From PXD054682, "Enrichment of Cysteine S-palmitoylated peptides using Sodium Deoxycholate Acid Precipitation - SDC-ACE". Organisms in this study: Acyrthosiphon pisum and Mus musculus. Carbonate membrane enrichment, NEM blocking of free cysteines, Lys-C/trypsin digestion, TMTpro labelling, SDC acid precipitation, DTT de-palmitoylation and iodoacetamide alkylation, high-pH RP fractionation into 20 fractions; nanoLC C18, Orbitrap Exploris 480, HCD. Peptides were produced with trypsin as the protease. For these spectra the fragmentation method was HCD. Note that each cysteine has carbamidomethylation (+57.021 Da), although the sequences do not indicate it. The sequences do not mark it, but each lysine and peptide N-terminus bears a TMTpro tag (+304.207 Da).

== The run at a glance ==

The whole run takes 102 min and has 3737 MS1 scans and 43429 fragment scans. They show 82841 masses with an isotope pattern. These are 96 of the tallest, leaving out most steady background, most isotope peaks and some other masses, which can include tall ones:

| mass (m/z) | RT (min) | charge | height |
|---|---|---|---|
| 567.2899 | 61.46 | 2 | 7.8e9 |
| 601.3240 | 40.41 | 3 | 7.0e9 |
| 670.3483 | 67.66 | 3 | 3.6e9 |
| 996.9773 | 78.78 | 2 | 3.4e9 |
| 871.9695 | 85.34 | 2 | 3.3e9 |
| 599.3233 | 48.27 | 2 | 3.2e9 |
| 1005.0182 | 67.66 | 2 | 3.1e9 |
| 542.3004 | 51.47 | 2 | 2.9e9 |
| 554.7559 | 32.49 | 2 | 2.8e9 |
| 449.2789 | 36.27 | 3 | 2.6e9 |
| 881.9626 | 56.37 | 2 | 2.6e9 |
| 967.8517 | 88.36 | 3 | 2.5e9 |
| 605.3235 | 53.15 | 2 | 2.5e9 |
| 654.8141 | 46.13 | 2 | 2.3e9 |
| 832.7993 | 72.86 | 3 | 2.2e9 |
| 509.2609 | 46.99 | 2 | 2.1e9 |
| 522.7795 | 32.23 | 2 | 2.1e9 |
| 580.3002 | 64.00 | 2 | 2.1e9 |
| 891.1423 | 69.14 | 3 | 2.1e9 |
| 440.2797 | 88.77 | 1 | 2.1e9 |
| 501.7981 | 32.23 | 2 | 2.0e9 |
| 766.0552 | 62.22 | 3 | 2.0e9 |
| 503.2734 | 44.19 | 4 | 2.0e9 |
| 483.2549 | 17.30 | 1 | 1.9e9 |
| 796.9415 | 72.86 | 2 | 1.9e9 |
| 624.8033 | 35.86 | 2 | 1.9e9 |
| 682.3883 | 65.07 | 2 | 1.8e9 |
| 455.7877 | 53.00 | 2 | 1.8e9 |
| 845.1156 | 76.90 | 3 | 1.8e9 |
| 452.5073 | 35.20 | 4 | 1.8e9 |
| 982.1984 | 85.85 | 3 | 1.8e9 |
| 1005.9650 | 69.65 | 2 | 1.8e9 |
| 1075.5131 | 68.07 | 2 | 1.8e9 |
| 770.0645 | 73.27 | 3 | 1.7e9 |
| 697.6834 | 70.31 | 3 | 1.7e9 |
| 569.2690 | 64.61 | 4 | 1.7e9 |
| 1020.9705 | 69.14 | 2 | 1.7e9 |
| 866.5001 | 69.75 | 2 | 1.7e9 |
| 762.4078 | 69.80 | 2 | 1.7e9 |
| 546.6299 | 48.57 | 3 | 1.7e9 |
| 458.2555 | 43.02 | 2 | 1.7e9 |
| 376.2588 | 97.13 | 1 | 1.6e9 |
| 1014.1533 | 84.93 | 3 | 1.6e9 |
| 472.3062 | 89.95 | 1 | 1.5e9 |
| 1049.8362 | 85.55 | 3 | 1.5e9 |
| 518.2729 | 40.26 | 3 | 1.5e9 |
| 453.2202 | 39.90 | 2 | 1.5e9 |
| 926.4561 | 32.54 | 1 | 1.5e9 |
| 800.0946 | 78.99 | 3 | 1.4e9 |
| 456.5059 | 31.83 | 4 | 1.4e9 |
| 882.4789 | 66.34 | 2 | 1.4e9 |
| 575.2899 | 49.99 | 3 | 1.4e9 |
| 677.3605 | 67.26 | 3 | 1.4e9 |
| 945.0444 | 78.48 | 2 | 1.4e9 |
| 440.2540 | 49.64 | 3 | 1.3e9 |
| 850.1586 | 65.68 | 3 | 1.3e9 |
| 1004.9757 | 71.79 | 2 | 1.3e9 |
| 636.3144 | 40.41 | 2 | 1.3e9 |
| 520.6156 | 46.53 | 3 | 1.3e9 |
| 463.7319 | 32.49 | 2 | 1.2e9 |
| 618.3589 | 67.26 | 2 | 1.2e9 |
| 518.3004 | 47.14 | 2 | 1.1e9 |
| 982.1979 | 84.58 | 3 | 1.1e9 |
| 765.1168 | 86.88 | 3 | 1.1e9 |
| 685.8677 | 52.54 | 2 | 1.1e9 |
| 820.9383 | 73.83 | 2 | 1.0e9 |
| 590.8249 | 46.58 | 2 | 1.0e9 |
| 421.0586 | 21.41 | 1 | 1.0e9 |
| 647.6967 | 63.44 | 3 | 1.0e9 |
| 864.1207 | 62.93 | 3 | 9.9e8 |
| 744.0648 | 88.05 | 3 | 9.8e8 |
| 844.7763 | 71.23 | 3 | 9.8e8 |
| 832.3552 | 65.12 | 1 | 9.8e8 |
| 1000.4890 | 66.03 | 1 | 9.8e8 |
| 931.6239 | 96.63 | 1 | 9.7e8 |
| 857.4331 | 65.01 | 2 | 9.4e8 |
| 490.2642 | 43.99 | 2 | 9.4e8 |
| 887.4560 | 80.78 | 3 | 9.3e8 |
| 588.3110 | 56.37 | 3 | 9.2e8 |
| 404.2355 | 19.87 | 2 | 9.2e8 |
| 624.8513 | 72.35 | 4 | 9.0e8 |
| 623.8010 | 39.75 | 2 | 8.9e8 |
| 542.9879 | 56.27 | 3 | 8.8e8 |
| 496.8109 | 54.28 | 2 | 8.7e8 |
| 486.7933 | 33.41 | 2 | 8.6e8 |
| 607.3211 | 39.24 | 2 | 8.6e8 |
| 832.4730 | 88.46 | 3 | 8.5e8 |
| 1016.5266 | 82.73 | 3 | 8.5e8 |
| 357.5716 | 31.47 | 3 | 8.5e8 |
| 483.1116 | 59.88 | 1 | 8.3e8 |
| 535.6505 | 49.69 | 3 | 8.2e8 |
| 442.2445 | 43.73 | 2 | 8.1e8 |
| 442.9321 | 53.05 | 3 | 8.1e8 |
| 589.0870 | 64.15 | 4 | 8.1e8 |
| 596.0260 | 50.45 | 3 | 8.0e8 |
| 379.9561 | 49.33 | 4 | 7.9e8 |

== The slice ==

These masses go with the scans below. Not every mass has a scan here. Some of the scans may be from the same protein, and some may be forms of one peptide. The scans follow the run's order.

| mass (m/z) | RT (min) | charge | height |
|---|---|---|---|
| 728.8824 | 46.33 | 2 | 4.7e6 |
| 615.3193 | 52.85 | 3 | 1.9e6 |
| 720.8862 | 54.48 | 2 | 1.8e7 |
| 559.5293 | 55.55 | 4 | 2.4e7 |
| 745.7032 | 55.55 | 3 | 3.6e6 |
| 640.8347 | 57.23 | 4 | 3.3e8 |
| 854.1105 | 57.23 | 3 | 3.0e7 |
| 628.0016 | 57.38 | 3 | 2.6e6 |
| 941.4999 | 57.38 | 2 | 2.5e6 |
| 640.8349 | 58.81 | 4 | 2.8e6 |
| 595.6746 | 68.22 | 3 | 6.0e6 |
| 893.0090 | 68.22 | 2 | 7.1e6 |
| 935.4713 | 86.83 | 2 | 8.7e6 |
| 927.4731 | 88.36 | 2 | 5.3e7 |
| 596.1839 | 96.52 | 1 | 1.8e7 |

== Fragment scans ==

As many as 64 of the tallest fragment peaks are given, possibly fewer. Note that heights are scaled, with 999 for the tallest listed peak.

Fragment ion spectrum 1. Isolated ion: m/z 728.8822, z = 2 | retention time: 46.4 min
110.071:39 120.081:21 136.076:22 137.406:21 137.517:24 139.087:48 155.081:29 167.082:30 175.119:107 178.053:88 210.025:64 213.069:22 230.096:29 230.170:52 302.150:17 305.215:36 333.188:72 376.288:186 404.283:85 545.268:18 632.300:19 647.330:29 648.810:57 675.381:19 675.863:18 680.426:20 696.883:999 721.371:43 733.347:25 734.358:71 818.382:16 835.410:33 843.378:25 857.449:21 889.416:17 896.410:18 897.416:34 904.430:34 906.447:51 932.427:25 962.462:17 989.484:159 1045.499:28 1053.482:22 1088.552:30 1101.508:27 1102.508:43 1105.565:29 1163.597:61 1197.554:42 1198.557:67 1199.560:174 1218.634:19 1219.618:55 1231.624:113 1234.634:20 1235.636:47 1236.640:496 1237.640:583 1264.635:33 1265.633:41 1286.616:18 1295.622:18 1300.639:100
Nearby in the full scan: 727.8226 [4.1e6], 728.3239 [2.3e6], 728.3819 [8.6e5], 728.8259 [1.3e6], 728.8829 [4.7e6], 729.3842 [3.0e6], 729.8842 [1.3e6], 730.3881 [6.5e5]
Peptide: VM(ox)ATSGCAAIR, 0.90
Marked peaks:
| m/z | ion |
|---|---|
| 175.12 | y1 |
| 647.33 | y6 |
| 734.36 | y7 |
| 835.41 | y8 |
| 906.45 | y9 |
| 1053.48 | y10 |
| 404.28 | b1 |
| 818.38 | y8-NH3 |
| 889.42 | y9-NH3 |
| 989.48 | y10-CH4SO |
| 1105.57 | b9-CH4SO |
| 1264.64 | b10-H2O |
| 376.29 | a1 |
| 696.88 | p-CH4SO++ |
| 305.22 | intact tag |
| 1265.63 | b10-H2O isotope |

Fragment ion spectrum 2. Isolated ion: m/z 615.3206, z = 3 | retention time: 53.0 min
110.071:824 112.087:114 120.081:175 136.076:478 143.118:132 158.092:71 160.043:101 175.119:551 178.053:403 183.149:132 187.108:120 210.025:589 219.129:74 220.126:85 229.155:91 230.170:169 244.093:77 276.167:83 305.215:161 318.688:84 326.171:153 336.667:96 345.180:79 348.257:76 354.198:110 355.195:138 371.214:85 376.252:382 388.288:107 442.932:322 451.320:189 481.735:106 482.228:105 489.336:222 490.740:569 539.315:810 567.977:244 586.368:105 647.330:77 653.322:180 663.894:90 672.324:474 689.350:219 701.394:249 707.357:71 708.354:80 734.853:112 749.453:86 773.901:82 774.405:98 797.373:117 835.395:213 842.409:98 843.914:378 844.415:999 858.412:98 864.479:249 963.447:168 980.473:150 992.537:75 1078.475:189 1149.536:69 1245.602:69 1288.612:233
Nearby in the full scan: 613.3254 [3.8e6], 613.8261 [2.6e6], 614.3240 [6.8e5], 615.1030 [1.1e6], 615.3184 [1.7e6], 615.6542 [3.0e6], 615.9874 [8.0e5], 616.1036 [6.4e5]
Peptide: AYPIDQYPCRTR, 0.99
Marked peaks:
| m/z | ion |
|---|---|
| 175.12 | y1 |
| 276.17 | y2 |
| 689.35 | y5 |
| 345.18 | y5++ |
| 980.47 | y7 |
| 490.74 | y7++ |
| 653.32 | y10++ |
| 734.85 | y11++ |
| 376.25 | b1 |
| 539.32 | b2 |
| 749.45 | b4 |
| 864.48 | b5 |
| 992.54 | b6 |
| 158.09 | y1-NH3 |
| 672.32 | y5-NH3 |
| 336.67 | y5-NH3++ |
| 835.40 | y6-NH3 |
| 963.45 | y7-NH3 |
| 481.74 | y7-H2O++ |
| 482.23 | y7-NH3++ |
| 1078.48 | y8-NH3 |
| 1288.61 | y10-NH3 |
| 348.26 | a1 |
| 244.09 | DQ internal |
| 326.17 | PID internal |
| 112.09 | Imm-R-NH3 |
| 136.08 | Imm-Y |
| 305.22 | intact tag |

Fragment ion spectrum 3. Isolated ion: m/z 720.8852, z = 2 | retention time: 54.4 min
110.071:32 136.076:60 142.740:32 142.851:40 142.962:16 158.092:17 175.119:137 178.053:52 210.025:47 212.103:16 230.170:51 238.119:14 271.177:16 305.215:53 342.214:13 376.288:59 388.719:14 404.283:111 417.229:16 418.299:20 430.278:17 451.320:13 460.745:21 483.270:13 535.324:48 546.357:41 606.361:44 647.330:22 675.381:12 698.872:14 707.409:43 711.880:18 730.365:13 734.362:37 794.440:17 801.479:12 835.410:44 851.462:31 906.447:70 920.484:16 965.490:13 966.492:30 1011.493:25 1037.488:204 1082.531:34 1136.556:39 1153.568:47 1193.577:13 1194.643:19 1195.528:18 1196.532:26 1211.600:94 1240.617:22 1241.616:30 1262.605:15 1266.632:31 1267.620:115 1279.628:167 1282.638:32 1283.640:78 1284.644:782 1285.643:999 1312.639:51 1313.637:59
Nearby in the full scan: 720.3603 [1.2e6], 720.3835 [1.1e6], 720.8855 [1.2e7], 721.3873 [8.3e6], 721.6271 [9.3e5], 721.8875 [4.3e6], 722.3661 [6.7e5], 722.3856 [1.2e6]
Relative to scan 1, the neutral mass is about 15.99 Da lighter. Shared peaks include that scan's b1, y1, y6, y7, y8 and y9. Shifted by that mass: scan 1's y10 to 1037.49.
Peptide: VMATSGCAAIR, 0.99
Marked peaks:
| m/z | ion |
|---|---|
| 175.12 | y1 |
| 430.28 | y4 |
| 647.33 | y6 |
| 734.36 | y7 |
| 835.41 | y8 |
| 906.45 | y9 |
| 1037.49 | y10 |
| 404.28 | b1 |
| 535.32 | b2 |
| 606.36 | b3 |
| 707.41 | b4 |
| 794.44 | b5 |
| 851.46 | b6 |
| 1011.49 | b7 |
| 1082.53 | b8 |
| 1153.57 | b9 |
| 158.09 | y1-NH3 |
| 271.18 | y2-NH3 |
| 342.21 | y3-NH3 |
| 376.29 | a1 |
| 711.88 | p-H2O++ |
| 305.22 | intact tag |

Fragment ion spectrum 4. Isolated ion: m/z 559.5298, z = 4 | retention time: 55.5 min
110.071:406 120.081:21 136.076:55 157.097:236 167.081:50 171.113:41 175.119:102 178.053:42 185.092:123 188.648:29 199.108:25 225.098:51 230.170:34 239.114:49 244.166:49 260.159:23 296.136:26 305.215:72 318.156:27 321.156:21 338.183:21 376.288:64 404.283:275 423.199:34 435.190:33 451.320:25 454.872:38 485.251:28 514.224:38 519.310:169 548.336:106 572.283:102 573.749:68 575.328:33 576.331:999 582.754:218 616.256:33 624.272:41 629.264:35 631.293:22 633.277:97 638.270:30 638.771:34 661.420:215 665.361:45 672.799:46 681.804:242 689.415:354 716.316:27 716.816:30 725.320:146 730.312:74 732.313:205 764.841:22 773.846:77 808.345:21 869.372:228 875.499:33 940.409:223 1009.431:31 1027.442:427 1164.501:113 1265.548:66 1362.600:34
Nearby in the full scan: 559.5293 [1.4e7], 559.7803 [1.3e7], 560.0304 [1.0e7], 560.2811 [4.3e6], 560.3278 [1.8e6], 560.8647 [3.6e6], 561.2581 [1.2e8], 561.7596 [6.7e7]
Peptide: VN(deam)GLPSPTHSAHCSFYR, 0.99
Marked peaks:
| m/z | ion |
|---|---|
| 175.12 | y1 |
| 338.18 | y2 |
| 485.25 | y3 |
| 572.28 | y4 |
| 732.31 | y5 |
| 869.37 | y6 |
| 435.19 | y6++ |
| 940.41 | y7 |
| 1027.44 | y8 |
| 514.22 | y8++ |
| 1164.50 | y9 |
| 582.75 | y9++ |
| 1265.55 | y10 |
| 633.28 | y10++ |
| 1362.60 | y11 |
| 681.80 | y11++ |
| 454.87 | y11+++ |
| 725.32 | y12++ |
| 773.85 | y13++ |
| 404.28 | b1 |
| 519.31 | b2 |
| 576.33 | b3 |
| 689.42 | b4 |
| 321.16 | y2-NH3 |
| 1009.43 | y8-H2O |
| 573.75 | y9-H2O++ |
| 624.27 | y10-H2O++ |
| 672.80 | y11-H2O++ |
| 716.32 | y12-H2O++ |
| 764.84 | y13-H2O++ |
| 376.29 | a1 |
| 548.34 | a3 |
| 661.42 | a4 |
| 157.10 | PS-CO internal |
| 167.08 | PS-H2O internal |
| 171.11 | GL internal |
| 185.09 | PS internal |
| 199.11 | PT internal |
| 225.10 | HS internal |
| 239.11 | TH internal |
| 296.14 | HSA internal |
| 423.20 | SPTH internal |
| 631.29 | PTHSAH internal |
| 110.07 | Imm-H |
| 120.08 | Imm-F |
| 136.08 | Imm-Y |
| 305.22 | intact tag |
| 716.82 | y12-H2O++ isotope |

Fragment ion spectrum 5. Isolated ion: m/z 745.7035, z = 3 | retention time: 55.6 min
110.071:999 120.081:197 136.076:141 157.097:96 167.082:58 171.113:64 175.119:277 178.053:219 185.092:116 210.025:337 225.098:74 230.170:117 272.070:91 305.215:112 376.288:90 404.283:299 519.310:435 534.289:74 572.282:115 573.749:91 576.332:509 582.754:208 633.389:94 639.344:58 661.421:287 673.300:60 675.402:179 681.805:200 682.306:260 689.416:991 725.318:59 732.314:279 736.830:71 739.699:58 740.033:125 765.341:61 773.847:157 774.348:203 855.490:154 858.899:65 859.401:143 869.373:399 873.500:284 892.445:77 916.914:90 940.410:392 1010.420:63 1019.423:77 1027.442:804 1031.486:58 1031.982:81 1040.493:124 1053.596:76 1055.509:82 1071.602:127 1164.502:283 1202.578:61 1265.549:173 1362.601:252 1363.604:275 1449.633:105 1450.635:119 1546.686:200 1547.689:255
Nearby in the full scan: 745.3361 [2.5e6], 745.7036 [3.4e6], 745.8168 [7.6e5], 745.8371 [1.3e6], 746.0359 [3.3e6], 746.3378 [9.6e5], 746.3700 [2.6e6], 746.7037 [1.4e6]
Same neutral mass as scan 4, in a different charge state and at about the same time. Shared peaks include scan 4's y8, y9, y9++, y10, y11, y11++, y12++ and y13++.
Peptide: VN(deam)GLPSPTHSAHCSFYR, 0.99
Marked peaks:
| m/z | ion |
|---|---|
| 175.12 | y1 |
| 572.28 | y4 |
| 732.31 | y5 |
| 869.37 | y6 |
| 940.41 | y7 |
| 1027.44 | y8 |
| 1164.50 | y9 |
| 582.75 | y9++ |
| 1265.55 | y10 |
| 1362.60 | y11 |
| 681.81 | y11++ |
| 1449.63 | y12 |
| 725.32 | y12++ |
| 1546.69 | y13 |
| 773.85 | y13++ |
| 858.90 | y15++ |
| 404.28 | b1 |
| 519.31 | b2 |
| 576.33 | b3 |
| 689.42 | b4 |
| 873.50 | b6 |
| 1071.60 | b8 |
| 1010.42 | y8-NH3 |
| 573.75 | y9-H2O++ |
| 765.34 | y13-NH3++ |
| 855.49 | b6-H2O |
| 1053.60 | b8-H2O |
| 639.34 | b10-H2O++ |
| 376.29 | a1 |
| 661.42 | a4 |
| 739.70 | p-H2O+++ |
| 740.03 | p-NH3+++ |
| 157.10 | PS-CO internal |
| 167.08 | PS-H2O internal |
| 171.11 | GL internal |
| 185.09 | PS internal |
| 225.10 | HS internal |
| 110.07 | Imm-H |
| 120.08 | Imm-F |
| 136.08 | Imm-Y |
| 305.22 | intact tag |
| 682.31 | y11++ isotope |
| 774.35 | y13++ isotope |
| 1363.60 | y11 isotope |
| 1450.64 | y12 isotope |
| 1547.69 | y13 isotope |

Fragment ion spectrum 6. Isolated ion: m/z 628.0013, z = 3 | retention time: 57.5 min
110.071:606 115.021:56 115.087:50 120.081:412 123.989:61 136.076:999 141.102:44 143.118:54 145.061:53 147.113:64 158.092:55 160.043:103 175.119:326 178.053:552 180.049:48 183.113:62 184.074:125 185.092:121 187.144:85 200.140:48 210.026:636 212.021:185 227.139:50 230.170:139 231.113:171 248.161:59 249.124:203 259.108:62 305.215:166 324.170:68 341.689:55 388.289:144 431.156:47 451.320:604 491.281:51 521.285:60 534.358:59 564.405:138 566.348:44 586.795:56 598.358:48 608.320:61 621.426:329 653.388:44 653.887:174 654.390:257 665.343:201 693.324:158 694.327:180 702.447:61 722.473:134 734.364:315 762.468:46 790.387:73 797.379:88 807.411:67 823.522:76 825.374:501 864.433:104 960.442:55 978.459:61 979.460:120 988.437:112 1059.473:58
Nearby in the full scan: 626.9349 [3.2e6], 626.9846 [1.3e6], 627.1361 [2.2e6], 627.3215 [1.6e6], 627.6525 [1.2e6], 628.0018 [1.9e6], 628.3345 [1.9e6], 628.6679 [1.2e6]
Peptide: TDSGCYATTGLK, 0.99
Marked peaks:
| m/z | ion |
|---|---|
| 451.32 | y1 |
| 564.41 | y2 |
| 621.43 | y3 |
| 722.47 | y4 |
| 823.52 | y5 |
| 521.29 | b2 |
| 608.32 | b3 |
| 665.34 | b4 |
| 825.37 | b5 |
| 988.44 | b6 |
| 1059.47 | b7 |
| 797.38 | a5 |
| 960.44 | a6 |
| 136.08 | Imm-Y |
| 305.22 | intact tag |

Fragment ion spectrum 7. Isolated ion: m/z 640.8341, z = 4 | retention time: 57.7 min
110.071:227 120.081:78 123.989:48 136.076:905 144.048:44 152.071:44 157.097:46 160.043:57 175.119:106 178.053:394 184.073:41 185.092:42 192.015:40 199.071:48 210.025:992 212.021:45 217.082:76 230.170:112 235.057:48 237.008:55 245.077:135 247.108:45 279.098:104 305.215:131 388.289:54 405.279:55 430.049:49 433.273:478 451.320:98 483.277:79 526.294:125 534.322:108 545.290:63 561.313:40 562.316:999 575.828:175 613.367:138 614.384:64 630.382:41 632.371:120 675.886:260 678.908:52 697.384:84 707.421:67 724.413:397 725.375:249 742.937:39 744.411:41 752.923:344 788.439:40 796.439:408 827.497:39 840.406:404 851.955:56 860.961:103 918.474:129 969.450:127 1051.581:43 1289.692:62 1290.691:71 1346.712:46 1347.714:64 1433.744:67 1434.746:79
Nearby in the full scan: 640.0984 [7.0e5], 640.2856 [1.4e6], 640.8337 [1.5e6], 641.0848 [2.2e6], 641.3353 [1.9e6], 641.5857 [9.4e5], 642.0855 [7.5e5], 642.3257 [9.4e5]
Peptide: QEYDESGPSIVHRKCF, 0.99
Marked peaks:
| m/z | ion |
|---|---|
| 1051.58 | y5 |
| 526.29 | y5++ |
| 575.83 | y6++ |
| 632.37 | y7++ |
| 675.89 | y8++ |
| 724.41 | y9++ |
| 483.28 | y9+++ |
| 752.92 | y10++ |
| 796.44 | y11++ |
| 860.96 | y12++ |
| 918.47 | y13++ |
| 433.27 | b1 |
| 562.32 | b2 |
| 725.38 | b3 |
| 840.41 | b4 |
| 969.45 | b5 |
| 744.41 | y10-NH3++ |
| 851.96 | y12-H2O++ |
| 545.29 | b2-NH3 |
| 405.28 | a1 |
| 534.32 | a2 |
| 697.38 | a3 |
| 157.10 | PS-CO internal |
| 185.09 | PS internal |
| 199.07 | ES-H2O internal |
| 217.08 | ES internal |
| 245.08 | DE internal |
| 279.10 | YD internal |
| 110.07 | Imm-H |
| 120.08 | Imm-F |
| 136.08 | Imm-Y |
| 305.22 | intact tag |

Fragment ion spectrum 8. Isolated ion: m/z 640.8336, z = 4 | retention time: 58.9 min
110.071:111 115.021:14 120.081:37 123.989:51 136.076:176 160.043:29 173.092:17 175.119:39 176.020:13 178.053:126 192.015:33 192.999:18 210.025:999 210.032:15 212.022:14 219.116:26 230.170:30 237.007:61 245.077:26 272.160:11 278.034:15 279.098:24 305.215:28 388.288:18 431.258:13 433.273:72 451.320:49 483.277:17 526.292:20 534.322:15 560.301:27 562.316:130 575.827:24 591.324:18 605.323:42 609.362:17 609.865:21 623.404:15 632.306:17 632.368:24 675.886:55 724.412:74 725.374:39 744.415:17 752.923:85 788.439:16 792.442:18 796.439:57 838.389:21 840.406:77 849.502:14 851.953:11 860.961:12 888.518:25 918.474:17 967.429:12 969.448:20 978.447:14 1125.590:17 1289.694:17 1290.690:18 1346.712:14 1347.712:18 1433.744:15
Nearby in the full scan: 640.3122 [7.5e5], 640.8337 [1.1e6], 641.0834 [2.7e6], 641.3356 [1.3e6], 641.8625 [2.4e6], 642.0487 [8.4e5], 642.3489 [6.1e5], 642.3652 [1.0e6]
Same precursor as scan 7. Recurring here: that scan's y7++, y8++, y9++, y9+++, y10++, y11++, y12++ and y13++.
Peptide: QEYDESGPSIVHRKCF, 0.99
Marked peaks:
| m/z | ion |
|---|---|
| 526.29 | y5++ |
| 575.83 | y6++ |
| 632.37 | y7++ |
| 675.89 | y8++ |
| 724.41 | y9++ |
| 483.28 | y9+++ |
| 752.92 | y10++ |
| 796.44 | y11++ |
| 860.96 | y12++ |
| 918.47 | y13++ |
| 433.27 | b1 |
| 562.32 | b2 |
| 725.37 | b3 |
| 840.41 | b4 |
| 969.45 | b5 |
| 744.42 | y10-NH3++ |
| 851.95 | y12-H2O++ |
| 534.32 | a2 |
| 110.07 | Imm-H |
| 120.08 | Imm-F |
| 136.08 | Imm-Y |
| 305.22 | intact tag |

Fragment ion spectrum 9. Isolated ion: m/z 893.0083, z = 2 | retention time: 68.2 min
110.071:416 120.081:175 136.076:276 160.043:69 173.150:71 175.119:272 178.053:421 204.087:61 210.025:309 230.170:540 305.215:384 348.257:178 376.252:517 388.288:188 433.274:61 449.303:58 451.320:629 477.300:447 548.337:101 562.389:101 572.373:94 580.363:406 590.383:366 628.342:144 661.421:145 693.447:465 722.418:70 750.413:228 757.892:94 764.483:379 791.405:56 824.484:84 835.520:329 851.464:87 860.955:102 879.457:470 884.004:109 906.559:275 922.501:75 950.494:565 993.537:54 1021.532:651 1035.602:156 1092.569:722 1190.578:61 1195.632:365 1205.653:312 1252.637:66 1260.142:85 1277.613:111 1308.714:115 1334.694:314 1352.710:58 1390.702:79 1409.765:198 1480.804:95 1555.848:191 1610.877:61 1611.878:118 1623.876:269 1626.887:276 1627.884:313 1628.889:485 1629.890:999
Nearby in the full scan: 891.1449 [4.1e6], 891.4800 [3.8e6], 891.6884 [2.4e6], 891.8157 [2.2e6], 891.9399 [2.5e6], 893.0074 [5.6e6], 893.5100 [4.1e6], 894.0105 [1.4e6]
Peptide: ATICEAAALEK, 0.99
Marked peaks:
| m/z | ion |
|---|---|
| 451.32 | y1 |
| 580.36 | y2 |
| 693.45 | y3 |
| 764.48 | y4 |
| 835.52 | y5 |
| 906.56 | y6 |
| 1035.60 | y7 |
| 1195.63 | y8 |
| 1308.71 | y9 |
| 1409.77 | y10 |
| 376.25 | b1 |
| 477.30 | b2 |
| 590.38 | b3 |
| 750.41 | b4 |
| 879.46 | b5 |
| 950.49 | b6 |
| 1021.53 | b7 |
| 1092.57 | b8 |
| 1205.65 | b9 |
| 1334.69 | b10 |
| 572.37 | b3-H2O |
| 348.26 | a1 |
| 449.30 | a2 |
| 562.39 | a3 |
| 722.42 | a4 |
| 851.46 | a5 |
| 922.50 | a6 |
| 993.54 | a7 |
| 884.00 | p-H2O++ |
| 305.22 | intact tag |

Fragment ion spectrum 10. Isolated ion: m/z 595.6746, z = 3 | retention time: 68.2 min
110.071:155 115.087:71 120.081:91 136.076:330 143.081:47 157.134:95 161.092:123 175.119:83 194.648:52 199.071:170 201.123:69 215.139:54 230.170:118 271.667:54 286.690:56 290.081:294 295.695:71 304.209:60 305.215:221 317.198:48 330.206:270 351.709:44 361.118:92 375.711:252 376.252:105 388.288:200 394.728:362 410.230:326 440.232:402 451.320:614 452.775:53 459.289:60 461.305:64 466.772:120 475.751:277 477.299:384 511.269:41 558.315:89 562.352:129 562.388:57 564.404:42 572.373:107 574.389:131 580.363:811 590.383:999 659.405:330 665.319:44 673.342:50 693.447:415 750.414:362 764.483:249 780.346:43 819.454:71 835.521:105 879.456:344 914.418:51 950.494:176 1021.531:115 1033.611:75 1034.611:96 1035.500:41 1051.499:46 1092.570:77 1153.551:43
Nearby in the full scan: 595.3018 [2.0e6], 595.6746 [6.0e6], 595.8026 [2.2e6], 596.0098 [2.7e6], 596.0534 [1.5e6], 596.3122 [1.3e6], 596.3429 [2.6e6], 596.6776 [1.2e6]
Same neutral mass as scan 9, at another charge and at about the same time. The peaks in common include scan 9's b6, b7, b8, y1, y2, y3, y4 and y5.
Peptide: ATICEAAALEK, 0.99
Marked peaks:
| m/z | ion |
|---|---|
| 451.32 | y1 |
| 580.36 | y2 |
| 693.45 | y3 |
| 764.48 | y4 |
| 835.52 | y5 |
| 376.25 | b1 |
| 477.30 | b2 |
| 590.38 | b3 |
| 750.41 | b4 |
| 879.46 | b5 |
| 950.49 | b6 |
| 1021.53 | b7 |
| 1092.57 | b8 |
| 562.35 | y2-H2O |
| 459.29 | b2-H2O |
| 572.37 | b3-H2O |
| 562.39 | a3 |
| 115.09 | AA-CO internal |
| 143.08 | AA internal |
| 215.14 | TI internal |
| 290.08 | CE internal |
| 361.12 | CEA internal |
| 305.22 | intact tag |

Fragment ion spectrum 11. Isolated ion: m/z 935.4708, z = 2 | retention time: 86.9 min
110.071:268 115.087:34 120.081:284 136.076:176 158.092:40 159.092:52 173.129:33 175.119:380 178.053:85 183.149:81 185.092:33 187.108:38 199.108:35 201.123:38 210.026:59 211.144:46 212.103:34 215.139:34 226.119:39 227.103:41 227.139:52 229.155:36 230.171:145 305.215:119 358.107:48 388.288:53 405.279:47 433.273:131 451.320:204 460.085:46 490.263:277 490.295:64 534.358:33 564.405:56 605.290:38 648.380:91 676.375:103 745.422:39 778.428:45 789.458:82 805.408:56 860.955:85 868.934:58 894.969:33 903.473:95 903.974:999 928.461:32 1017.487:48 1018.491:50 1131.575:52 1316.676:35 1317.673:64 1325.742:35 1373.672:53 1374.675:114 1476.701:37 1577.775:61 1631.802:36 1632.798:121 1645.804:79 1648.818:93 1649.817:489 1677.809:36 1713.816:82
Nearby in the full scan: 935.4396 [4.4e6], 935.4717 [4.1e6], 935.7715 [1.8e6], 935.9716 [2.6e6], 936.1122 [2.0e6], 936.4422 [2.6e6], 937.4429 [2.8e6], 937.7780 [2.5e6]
Peptide: QGWLM(ox)EVTDSLDR, 0.99
Marked peaks:
| m/z | ion |
|---|---|
| 175.12 | y1 |
| 490.26 | y4 |
| 605.29 | y5 |
| 805.41 | y7 |
| 433.27 | b1 |
| 490.30 | b2 |
| 676.38 | b3 |
| 789.46 | b4 |
| 158.09 | y1-NH3 |
| 1017.49 | y9-CH4SO |
| 1373.67 | y12-CH4SO |
| 1316.68 | b9-CH4SO |
| 1677.81 | b12-H2O |
| 405.28 | a1 |
| 648.38 | a3 |
| 903.47 | p-CH4SO++ |
| 159.09 | Imm-W |
| 305.22 | intact tag |
| 1018.49 | y9-CH4SO isotope |

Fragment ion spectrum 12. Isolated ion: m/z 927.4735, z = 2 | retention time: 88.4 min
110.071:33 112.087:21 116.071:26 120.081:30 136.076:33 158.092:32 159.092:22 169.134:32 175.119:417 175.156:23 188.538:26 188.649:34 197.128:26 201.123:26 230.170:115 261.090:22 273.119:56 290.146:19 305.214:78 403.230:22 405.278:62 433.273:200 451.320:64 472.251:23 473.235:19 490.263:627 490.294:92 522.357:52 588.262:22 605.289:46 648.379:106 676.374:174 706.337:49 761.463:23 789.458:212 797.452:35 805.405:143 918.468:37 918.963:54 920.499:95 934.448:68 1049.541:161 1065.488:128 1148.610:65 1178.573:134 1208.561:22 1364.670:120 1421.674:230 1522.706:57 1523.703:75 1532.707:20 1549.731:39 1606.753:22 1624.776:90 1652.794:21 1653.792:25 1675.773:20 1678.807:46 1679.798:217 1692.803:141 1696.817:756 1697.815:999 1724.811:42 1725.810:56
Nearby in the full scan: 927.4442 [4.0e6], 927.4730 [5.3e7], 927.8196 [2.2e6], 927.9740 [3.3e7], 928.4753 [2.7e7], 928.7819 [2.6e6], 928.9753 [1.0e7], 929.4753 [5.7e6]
Compared with scan 11, the neutral mass is about 15.99 Da lighter. Shared peaks include scan 11's b1, b2, b3, b4, y1, y4, y5 and y7.
Peptide: QGWLMEVTDSLDR, 0.99
Marked peaks:
| m/z | ion |
|---|---|
| 175.12 | y1 |
| 290.15 | y2 |
| 403.23 | y3 |
| 490.26 | y4 |
| 605.29 | y5 |
| 706.34 | y6 |
| 805.41 | y7 |
| 934.45 | y8 |
| 1065.49 | y9 |
| 1178.57 | y10 |
| 1421.67 | y12 |
| 433.27 | b1 |
| 490.29 | b2 |
| 676.37 | b3 |
| 789.46 | b4 |
| 920.50 | b5 |
| 1049.54 | b6 |
| 1148.61 | b7 |
| 158.09 | y1-NH3 |
| 273.12 | y2-NH3 |
| 472.25 | y4-H2O |
| 473.24 | y4-NH3 |
| 588.26 | y5-NH3 |
| 405.28 | a1 |
| 648.38 | a3 |
| 761.46 | a4 |
| 918.47 | p-H2O++ |
| 918.96 | p-NH3++ |
| 201.12 | VT internal |
| 261.09 | ME internal |
| 112.09 | Imm-R-NH3 |
| 159.09 | Imm-W |
| 305.21 | intact tag |

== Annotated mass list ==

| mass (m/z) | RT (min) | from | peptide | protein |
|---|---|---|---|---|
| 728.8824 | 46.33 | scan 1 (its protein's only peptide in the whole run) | VM(ox)ATSGCAAIR | Clasp2 (rests on one peptide) |
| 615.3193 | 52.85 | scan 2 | AYPIDQYPCRTR | Uroc1 |
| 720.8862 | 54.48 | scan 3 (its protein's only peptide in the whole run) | VMATSGCAAIR | Clasp2 (rests on one peptide) |
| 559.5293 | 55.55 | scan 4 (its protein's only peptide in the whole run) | VN(deam)GLPSPTHSAHCSFYR | Dclk1 (rests on one peptide) |
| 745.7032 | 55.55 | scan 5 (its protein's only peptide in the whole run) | VN(deam)GLPSPTHSAHCSFYR | Dclk1 (rests on one peptide) |
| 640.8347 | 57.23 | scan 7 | QEYDESGPSIVHRKCF | Actg1 (or a close relative) |
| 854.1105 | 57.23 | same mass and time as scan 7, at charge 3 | QEYDESGPSIVHRKCF | Actg1 (or a close relative) |
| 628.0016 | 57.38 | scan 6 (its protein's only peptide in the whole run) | TDSGCYATTGLK | Ptpn21 (or a close relative) (rests on one peptide) |
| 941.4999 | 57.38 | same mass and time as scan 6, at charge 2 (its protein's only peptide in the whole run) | TDSGCYATTGLK | Ptpn21 (or a close relative) (rests on one peptide) |
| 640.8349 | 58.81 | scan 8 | QEYDESGPSIVHRKCF | Actg1 (or a close relative) |
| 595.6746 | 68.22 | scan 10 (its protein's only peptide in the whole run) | ATICEAAALEK | Zdhhc18 (rests on one peptide) |
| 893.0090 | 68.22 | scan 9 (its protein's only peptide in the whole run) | ATICEAAALEK | Zdhhc18 (rests on one peptide) |
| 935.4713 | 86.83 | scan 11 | QGWLM(ox)EVTDSLDR | Uroc1 |
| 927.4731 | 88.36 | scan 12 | QGWLMEVTDSLDR | Uroc1 |
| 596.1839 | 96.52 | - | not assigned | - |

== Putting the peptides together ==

- Scans 2, 11 and 12: 2 peptides of Urocanate hydratase (Uroc1, Q8VC12). These scans cover residues 87-98 and 283-295 of its 676 residues.